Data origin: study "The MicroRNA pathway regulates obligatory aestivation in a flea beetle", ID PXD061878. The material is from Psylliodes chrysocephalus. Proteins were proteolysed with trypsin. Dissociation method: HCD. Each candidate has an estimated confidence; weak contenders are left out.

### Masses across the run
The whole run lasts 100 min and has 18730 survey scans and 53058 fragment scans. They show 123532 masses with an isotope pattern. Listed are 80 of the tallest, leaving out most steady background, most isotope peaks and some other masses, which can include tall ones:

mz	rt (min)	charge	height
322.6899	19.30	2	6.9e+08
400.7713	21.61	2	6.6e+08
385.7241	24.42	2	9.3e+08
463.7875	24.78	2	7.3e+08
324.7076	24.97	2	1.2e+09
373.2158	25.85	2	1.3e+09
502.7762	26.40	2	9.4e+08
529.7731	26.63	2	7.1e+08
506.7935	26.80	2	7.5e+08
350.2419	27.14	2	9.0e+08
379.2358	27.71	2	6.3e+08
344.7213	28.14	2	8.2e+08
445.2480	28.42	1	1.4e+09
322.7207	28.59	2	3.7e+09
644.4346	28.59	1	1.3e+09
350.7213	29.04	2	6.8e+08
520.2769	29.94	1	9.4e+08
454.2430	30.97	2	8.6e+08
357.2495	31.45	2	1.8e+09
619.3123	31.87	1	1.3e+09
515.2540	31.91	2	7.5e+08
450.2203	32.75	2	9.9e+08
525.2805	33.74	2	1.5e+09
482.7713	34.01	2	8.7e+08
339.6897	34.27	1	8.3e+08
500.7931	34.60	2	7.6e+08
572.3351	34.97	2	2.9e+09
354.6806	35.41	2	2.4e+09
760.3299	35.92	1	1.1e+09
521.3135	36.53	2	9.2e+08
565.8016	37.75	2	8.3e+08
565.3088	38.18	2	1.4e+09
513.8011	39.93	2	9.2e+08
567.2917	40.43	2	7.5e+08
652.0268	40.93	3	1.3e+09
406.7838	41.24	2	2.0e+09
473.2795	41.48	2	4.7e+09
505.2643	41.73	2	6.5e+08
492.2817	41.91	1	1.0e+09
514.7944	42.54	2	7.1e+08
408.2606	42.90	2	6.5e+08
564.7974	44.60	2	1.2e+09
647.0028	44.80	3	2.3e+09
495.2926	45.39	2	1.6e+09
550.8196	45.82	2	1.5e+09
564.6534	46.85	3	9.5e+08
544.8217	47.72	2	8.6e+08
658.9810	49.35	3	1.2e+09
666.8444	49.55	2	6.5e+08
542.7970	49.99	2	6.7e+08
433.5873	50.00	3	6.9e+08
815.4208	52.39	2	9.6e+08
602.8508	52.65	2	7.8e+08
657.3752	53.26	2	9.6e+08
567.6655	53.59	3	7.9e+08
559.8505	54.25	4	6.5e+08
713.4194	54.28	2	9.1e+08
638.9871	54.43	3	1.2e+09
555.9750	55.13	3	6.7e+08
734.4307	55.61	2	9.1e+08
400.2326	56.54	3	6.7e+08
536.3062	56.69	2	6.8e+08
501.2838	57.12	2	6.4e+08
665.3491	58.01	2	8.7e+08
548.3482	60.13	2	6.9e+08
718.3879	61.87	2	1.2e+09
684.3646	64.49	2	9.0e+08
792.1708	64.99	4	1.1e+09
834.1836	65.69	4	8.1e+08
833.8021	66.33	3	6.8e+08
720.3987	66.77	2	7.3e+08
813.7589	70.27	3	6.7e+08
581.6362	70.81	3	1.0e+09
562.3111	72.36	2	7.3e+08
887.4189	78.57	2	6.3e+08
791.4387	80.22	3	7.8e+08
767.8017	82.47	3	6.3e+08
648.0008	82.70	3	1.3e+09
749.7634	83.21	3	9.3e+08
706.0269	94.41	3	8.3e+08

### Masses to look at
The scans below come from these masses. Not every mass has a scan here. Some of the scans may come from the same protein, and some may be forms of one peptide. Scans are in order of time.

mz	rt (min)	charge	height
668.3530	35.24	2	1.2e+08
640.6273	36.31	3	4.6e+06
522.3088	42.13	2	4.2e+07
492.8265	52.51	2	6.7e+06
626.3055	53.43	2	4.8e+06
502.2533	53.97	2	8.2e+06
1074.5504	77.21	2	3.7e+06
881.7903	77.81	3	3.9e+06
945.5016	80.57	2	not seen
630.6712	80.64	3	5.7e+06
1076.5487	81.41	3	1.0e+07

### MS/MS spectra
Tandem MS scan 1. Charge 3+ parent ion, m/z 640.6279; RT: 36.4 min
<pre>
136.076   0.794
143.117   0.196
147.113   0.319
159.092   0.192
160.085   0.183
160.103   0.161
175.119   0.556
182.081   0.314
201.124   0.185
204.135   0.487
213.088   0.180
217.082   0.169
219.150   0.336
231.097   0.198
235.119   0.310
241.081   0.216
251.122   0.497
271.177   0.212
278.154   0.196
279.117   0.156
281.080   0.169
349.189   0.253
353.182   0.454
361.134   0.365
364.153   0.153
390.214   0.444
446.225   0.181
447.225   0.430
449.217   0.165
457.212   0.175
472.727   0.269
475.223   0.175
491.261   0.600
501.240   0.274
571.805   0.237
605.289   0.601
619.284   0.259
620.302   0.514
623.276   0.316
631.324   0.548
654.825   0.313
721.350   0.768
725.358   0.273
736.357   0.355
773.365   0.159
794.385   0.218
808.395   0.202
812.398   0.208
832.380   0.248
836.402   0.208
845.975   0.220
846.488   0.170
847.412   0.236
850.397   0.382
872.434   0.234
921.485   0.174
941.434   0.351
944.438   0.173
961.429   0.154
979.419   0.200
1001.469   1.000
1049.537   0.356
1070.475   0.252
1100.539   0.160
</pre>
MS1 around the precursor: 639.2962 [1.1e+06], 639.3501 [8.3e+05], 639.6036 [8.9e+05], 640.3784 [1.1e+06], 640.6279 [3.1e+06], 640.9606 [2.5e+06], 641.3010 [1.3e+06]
Ranking:
* LPHVDYSEEETETWGK (confident)
From: phenylalanine 4-monooxygenase (PSYICH_LOCUS2991, A0A9P0G8Q8)
Peak identities:
y1	147.113
y2	204.135
y3	390.214
y4	491.261
y5	620.302
y6	721.350
y7	850.397
b6	725.358
b7	812.398
b8	941.434
b9	1070.475
y7-H2O	832.380
y8-H2O	961.429
b7-H2O	794.385
imm Y	136.076
imm W	159.092

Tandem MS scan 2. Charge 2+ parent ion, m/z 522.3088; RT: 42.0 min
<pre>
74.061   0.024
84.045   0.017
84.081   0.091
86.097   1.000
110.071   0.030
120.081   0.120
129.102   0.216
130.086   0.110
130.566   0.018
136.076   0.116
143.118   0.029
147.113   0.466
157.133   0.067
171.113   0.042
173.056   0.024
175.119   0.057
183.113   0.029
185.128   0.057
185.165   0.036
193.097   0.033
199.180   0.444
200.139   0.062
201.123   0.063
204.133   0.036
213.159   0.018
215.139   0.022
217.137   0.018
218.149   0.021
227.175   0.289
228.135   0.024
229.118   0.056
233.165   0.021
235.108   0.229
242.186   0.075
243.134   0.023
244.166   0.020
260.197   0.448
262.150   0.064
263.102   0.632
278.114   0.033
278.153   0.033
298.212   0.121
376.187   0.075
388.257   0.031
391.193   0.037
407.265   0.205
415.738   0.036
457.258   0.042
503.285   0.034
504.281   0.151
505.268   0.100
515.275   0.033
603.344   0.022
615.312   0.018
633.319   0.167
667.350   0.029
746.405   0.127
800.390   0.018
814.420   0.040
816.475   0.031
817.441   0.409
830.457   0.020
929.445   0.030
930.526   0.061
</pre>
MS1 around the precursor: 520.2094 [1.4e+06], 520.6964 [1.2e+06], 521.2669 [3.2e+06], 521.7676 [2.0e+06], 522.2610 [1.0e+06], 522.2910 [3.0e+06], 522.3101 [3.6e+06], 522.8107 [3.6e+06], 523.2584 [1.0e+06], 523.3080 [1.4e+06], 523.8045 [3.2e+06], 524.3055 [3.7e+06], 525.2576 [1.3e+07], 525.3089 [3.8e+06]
Ranking:
* ILAIELESR (confident)
From: DUF3456 domain-containing protein (PSYICH_LOCUS766, A0A9P0CEB2)
Peak identities:
y1	175.119
y2	262.150
y3	391.193
y4	504.281
y5	633.319
y6	746.405
y7	817.441
y8	930.526
b2	227.175
b3	298.212
y5-H2O	615.312
y8-NH3^2	457.258
a2	199.180
LA-CO internal	157.133
LA internal	185.128
IE-CO internal	215.139
IE internal	243.134
imm E-H2O	84.045
imm L/I	86.097

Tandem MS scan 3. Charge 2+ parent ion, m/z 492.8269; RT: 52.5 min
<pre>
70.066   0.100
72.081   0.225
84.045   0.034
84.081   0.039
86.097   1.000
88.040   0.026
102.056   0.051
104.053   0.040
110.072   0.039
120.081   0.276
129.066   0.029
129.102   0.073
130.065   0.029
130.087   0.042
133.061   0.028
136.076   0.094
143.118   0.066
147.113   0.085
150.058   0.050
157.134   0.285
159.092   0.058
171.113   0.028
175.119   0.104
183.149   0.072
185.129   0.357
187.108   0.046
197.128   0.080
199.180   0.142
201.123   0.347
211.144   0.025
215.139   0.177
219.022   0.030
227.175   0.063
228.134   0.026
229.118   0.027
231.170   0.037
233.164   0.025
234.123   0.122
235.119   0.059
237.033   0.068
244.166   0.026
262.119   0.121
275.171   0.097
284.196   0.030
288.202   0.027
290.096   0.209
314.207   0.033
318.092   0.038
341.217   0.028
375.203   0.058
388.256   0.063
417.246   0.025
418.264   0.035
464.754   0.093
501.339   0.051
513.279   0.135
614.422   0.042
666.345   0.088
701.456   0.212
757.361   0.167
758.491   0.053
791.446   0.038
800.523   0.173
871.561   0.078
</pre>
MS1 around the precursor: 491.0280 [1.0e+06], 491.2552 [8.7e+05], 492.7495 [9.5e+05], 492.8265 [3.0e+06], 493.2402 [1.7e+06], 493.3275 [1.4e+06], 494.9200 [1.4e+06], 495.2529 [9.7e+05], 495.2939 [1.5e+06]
Ranking:
* LAVSLLIGAK (confident)
From: Iron-sulfur clusters transporter ABCB7, mitochondrial (PSYICH_LOCUS5968, A0A9P0GD16)
Peak identities:
y1	147.113
y3	275.171
y4	388.256
y5	501.339
y6	614.422
y7	701.456
y8	800.523
y9	871.561
b2	185.129
b3	284.196
y1-H2O	129.102
y1-NH3	130.087
y2-NH3	201.123
a2	157.134
GA internal	129.066
AV-CO internal	143.118
AV internal	171.113
VS internal	187.108
LL-CO internal	199.180
LL internal	227.175
SLL internal	314.207
imm V	72.081
imm K-NH3	84.081
imm L/I	86.097

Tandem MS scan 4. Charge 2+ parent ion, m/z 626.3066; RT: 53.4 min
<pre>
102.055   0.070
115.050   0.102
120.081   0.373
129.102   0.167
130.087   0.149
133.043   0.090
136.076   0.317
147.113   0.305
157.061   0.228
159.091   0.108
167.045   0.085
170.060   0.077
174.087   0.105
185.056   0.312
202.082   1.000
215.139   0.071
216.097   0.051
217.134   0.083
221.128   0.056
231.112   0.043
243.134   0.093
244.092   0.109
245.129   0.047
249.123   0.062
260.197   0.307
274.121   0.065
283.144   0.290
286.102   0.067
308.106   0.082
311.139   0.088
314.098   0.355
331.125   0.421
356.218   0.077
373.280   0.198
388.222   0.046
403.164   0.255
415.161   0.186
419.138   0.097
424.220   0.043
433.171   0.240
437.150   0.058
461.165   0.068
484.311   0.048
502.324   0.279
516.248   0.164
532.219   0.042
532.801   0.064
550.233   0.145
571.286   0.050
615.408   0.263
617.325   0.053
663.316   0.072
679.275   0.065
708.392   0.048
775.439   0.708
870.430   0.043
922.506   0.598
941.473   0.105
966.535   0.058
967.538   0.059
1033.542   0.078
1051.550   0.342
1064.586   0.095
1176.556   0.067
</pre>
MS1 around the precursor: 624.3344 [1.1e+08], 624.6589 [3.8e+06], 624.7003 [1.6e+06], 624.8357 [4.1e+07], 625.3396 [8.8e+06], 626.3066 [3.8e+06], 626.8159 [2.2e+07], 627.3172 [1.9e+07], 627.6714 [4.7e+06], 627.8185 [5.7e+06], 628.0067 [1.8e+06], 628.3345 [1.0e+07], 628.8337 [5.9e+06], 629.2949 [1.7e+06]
Ranking:
* YFADIAFNYK (confident)
From: phenylalanine 4-monooxygenase (PSYICH_LOCUS2991, A0A9P0G8Q8)
Peak identities:
y1	147.113
y3	424.220
y4	571.286
y7	870.430
y8	941.473
b2	311.139
y1-H2O	129.102
y1-NH3	130.087
b6-H2O	663.316
a2	283.144
imm F	120.081
imm Y	136.076

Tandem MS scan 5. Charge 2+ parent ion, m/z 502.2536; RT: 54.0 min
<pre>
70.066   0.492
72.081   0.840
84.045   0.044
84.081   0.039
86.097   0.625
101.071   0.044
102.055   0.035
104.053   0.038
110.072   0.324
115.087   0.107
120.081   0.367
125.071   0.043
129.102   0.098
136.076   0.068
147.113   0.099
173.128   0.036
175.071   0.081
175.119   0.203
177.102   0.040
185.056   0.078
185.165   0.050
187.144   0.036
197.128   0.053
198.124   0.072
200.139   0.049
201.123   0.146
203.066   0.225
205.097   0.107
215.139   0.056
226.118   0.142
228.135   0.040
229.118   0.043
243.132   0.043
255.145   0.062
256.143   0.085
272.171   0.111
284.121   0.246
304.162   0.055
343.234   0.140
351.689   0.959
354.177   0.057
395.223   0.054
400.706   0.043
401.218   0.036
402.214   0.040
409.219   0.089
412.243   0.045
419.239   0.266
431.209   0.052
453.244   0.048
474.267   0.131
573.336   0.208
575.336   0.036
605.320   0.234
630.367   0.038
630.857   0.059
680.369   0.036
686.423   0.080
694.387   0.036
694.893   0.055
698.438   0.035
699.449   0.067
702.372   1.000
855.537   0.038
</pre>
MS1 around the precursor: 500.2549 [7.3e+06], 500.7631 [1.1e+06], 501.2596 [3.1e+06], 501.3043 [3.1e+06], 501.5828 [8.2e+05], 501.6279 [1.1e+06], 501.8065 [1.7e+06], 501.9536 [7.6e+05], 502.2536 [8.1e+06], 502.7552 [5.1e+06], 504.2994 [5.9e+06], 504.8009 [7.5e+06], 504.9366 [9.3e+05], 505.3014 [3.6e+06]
Ranking:
* DSVPWFPR (confident)
From: phenylalanine 4-monooxygenase (PSYICH_LOCUS2991, A0A9P0G8Q8)
Peak identities:
y1	175.119
y2	272.171
y3	419.239
y4	605.320
y5	702.372
y5^2	351.689
b2	203.066
y2-NH3	255.145
y3-NH3	402.214
b2-H2O	185.056
b3-H2O	284.121
a2	175.071
VP internal	197.128
PWF internal	431.209
imm P	70.066
imm V	72.081
imm F	120.081

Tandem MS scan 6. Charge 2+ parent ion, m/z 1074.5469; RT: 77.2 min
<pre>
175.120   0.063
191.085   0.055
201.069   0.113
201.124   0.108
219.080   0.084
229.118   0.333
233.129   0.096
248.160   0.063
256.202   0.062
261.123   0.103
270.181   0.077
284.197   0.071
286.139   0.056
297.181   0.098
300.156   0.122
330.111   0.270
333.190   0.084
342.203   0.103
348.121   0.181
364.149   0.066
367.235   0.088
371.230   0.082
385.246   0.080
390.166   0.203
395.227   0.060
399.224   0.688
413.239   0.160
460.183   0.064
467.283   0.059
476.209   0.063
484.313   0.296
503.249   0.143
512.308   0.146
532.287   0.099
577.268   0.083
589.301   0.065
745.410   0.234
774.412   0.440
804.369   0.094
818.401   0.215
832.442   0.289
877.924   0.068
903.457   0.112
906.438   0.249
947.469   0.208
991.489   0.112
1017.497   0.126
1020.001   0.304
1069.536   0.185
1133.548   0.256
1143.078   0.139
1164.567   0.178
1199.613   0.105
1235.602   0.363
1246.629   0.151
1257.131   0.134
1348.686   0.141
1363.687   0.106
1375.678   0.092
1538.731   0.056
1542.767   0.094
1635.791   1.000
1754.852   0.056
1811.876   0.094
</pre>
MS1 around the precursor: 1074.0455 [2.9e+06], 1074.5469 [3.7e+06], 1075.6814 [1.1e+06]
Ranking:
* VELGIPYELWDSPSAEITK picked at isotope +1 (confident)
From: DUF3456 domain-containing protein (PSYICH_LOCUS766, A0A9P0CEB2)
Peak identities:
y2	248.160
y7	745.410
y8	832.442
y9	947.469
y10	1133.548
y11	1246.629
y12	1375.678
y13	1538.731
y14	1635.791
y14^2	818.401
y16^2	903.457
b2	229.118
b3	342.203
b4	399.224
b5	512.308
a2	201.124
a4	371.230
a5	484.313
LGI internal	284.197
ELG internal	300.156
PYE internal	390.166
ELGI internal	413.239
IPYE internal	503.249

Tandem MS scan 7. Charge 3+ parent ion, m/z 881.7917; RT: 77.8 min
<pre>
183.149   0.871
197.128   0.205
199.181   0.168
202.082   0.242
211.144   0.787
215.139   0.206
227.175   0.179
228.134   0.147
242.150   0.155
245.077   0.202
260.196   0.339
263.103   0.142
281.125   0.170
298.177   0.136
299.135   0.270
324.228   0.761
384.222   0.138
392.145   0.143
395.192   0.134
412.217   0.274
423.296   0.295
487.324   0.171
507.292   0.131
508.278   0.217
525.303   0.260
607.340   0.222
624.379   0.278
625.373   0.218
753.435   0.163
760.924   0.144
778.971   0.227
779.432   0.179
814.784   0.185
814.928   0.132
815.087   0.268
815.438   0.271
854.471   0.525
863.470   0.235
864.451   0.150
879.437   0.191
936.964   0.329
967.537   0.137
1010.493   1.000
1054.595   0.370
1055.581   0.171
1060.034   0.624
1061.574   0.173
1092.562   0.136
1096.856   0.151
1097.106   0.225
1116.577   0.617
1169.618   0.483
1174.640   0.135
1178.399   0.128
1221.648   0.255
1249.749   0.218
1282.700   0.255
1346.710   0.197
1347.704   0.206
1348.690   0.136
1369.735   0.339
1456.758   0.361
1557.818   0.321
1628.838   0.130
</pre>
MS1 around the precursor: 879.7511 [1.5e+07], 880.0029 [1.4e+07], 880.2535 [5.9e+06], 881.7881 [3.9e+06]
Ranking:
* NSPILVFDEATSSLDSITEHNILK (confident)
From: Iron-sulfur clusters transporter ABCB7, mitochondrial (PSYICH_LOCUS5968, A0A9P0GD16)
Peak identities:
y2	260.196
y4	487.324
y6	753.435
y7	854.471
y9	1054.595
y10	1169.618
y11	1282.700
y12	1369.735
y13	1456.758
y14	1557.818
y15	1628.838
y15^2	814.928
y16^2	879.437
y17^2	936.964
y18^2	1010.493
y19^2	1060.034
y20^2	1116.577
y22^2	1221.648
b2	202.082
b3	299.135
b4	412.217
b5	525.303
b6	624.379
b3-H2O	281.125
b4-NH3	395.192
b5-H2O	507.292
b5-NH3	508.278
b6-NH3	607.340
a4	384.222
PI-CO internal	183.149
IT-H2O internal	197.128
IL-CO internal	199.181
PI internal	211.144
IT internal	215.139
IL internal	227.175
NI internal	228.134
DE internal	245.077
FD internal	263.103
SPI internal	298.177
PIL internal	324.228
FDE internal	392.145
PILV internal	423.296

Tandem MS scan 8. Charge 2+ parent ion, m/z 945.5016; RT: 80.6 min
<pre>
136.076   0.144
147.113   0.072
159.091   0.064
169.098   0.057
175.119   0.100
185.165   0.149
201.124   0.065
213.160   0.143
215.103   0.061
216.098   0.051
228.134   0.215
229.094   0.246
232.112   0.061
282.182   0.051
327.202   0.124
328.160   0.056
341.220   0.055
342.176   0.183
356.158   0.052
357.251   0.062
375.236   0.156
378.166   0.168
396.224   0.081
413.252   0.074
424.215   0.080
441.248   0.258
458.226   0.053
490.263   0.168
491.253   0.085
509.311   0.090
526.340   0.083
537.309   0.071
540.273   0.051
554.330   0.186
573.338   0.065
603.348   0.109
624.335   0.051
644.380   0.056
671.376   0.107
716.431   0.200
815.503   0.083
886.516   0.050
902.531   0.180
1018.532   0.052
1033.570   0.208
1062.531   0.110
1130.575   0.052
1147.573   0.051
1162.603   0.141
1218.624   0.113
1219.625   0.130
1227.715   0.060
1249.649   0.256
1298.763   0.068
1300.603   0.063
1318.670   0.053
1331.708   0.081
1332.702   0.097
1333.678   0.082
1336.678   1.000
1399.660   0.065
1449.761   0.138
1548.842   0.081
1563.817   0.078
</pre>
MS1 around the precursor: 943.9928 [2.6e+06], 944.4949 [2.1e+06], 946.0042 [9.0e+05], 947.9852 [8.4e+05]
Ranking:
* LVNNISSEMSVLIDSLR (confident)
From: phenylalanine 4-monooxygenase (PSYICH_LOCUS2991, A0A9P0G8Q8)
Peak identities:
y1	175.119
y3	375.236
y4	490.263
y5	603.348
y6	716.431
y7	815.503
y8	902.531
y9	1033.570
y10	1162.603
y11	1249.649
y12	1336.678
y13	1449.761
y14	1563.817
b2	213.160
b3	327.202
b4	441.248
b5	554.330
y12-H2O	1318.670
b4-NH3	424.215
b5-NH3	537.309
b6-NH3	624.335
a2	185.165
a4	413.252
IS internal	201.124
NI internal	228.134
NN internal	229.094
VNN internal	328.160
NNI internal	342.176

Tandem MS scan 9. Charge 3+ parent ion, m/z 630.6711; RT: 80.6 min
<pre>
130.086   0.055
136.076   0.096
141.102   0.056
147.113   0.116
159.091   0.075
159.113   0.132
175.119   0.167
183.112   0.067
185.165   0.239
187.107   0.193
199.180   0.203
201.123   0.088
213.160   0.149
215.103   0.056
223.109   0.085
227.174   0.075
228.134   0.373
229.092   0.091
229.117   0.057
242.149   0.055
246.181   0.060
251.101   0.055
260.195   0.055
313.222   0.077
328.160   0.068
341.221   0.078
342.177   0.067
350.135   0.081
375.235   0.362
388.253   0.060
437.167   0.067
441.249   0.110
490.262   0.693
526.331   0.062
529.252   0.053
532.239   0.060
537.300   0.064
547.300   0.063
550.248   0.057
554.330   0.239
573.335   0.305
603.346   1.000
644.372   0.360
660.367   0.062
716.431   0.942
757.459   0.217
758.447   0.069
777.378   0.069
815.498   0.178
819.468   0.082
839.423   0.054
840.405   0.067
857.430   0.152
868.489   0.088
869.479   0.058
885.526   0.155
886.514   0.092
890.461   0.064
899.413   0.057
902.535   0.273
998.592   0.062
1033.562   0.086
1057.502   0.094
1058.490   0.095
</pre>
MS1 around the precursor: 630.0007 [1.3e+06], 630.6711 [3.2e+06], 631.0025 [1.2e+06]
The same neutral mass as scan 8, at another charge and at about the same time. The peaks in common include that scan's y1, y3, y4, y5, y6, y7, y8 and y9.
Ranking:
* LVNNISSEMSVLIDSLR (confident)
From: phenylalanine 4-monooxygenase (PSYICH_LOCUS2991, A0A9P0G8Q8)
Peak identities:
y1	175.119
y3	375.235
y4	490.262
y5	603.346
y6	716.431
y7	815.498
y8	902.535
y9	1033.562
y15^2	839.423
b2	213.160
b4	441.249
b5	554.330
b8	857.430
b5-NH3	537.300
b8-NH3	840.405
b10-H2O	1057.502
b10-NH3	1058.490
a2	185.165
a5	526.331
SV-CO internal	159.113
IS-H2O internal	183.112
SV internal	187.107
LI-CO internal	199.180
IS internal	201.123
LI internal	227.174
NI internal	228.134
NN internal	229.092
ID internal	229.117
VNN internal	328.160
NNI internal	342.177

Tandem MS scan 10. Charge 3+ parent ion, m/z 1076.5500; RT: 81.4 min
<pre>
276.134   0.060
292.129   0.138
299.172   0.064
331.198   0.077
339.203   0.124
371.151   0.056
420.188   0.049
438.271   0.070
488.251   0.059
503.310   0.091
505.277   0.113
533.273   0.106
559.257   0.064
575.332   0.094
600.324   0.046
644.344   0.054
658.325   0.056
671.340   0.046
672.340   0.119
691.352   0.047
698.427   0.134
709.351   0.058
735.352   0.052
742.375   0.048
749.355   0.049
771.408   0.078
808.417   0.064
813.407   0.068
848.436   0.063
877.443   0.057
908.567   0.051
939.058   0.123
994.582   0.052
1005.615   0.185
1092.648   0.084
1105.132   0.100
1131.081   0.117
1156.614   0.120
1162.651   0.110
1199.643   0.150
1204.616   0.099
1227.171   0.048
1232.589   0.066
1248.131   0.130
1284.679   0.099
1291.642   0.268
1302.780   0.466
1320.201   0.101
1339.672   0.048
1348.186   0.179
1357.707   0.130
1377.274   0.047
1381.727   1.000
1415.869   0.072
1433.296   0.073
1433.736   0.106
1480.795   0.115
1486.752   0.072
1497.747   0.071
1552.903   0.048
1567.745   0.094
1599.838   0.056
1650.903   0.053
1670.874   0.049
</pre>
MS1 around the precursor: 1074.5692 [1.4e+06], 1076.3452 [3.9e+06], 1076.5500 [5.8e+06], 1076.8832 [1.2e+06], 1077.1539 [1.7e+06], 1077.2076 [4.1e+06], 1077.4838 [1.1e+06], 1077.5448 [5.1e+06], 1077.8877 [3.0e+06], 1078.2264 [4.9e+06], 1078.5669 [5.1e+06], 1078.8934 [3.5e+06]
Ranking:
* AYGAGLLSSFGELQYALEGTPEIRPFEPSK (fairly confident)
From: phenylalanine 4-monooxygenase (PSYICH_LOCUS2991, A0A9P0G8Q8)
Peak identities:
y3	331.198
y10	1199.643
y10^2	600.324
y12	1357.707
y13	1486.752
y14	1599.838
y15	1670.874
y20^2	1131.081
y21^2	1204.616
y22^2	1248.131
y23^2	1291.642
y24^2	1348.186
b3	292.129
b5	420.188
b6	533.273
b28^2	1497.747
y24-NH3^2	1339.672
a6	505.277
GAGL internal	299.172

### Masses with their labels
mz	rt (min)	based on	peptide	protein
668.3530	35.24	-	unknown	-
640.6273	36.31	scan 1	LPHVDYSEEETETWGK	phenylalanine 4-monooxygenase (A0A9P0G8Q8)
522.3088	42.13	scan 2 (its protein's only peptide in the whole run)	ILAIELESR	DUF3456 domain-containing protein (A0A9P0CEB2) (rests on one peptide)
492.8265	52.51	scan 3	LAVSLLIGAK	Iron-sulfur clusters transporter ABCB7, mitochondrial (A0A9P0GD16)
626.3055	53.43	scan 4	YFADIAFNYK	phenylalanine 4-monooxygenase (A0A9P0G8Q8)
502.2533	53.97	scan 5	DSVPWFPR	phenylalanine 4-monooxygenase (A0A9P0G8Q8)
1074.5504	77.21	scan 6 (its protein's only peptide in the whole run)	VELGIPYELWDSPSAEITK picked at isotope +1	DUF3456 domain-containing protein (A0A9P0CEB2) (rests on one peptide)
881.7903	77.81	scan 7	NSPILVFDEATSSLDSITEHNILK	Iron-sulfur clusters transporter ABCB7, mitochondrial (A0A9P0GD16)
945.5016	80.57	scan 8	LVNNISSEMSVLIDSLR	phenylalanine 4-monooxygenase (A0A9P0G8Q8)
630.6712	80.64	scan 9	LVNNISSEMSVLIDSLR	phenylalanine 4-monooxygenase (A0A9P0G8Q8)
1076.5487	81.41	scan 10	AYGAGLLSSFGELQYALEGTPEIRPFEPSK	phenylalanine 4-monooxygenase (A0A9P0G8Q8)

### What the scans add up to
- Scans 1, 4, 5, 8, 9 and 10: 5 peptides of phenylalanine 4-monooxygenase (PSYICH_LOCUS2991, A0A9P0G8Q8). These scans cover residues 127-134, 171-180, 185-200, 353-382 and 444-460 of its 462 residues.
- Scans 2 and 6: 2 peptides of DUF3456 domain-containing protein (PSYICH_LOCUS766, A0A9P0CEB2). These scans cover residues 39-47 and 129-147 of its 214 residues.
- Scans 3 and 7: 2 peptides of Iron-sulfur clusters transporter ABCB7, mitochondrial (PSYICH_LOCUS5968, A0A9P0GD16). These scans cover residues 134-143 and 616-639 of its 719 residues.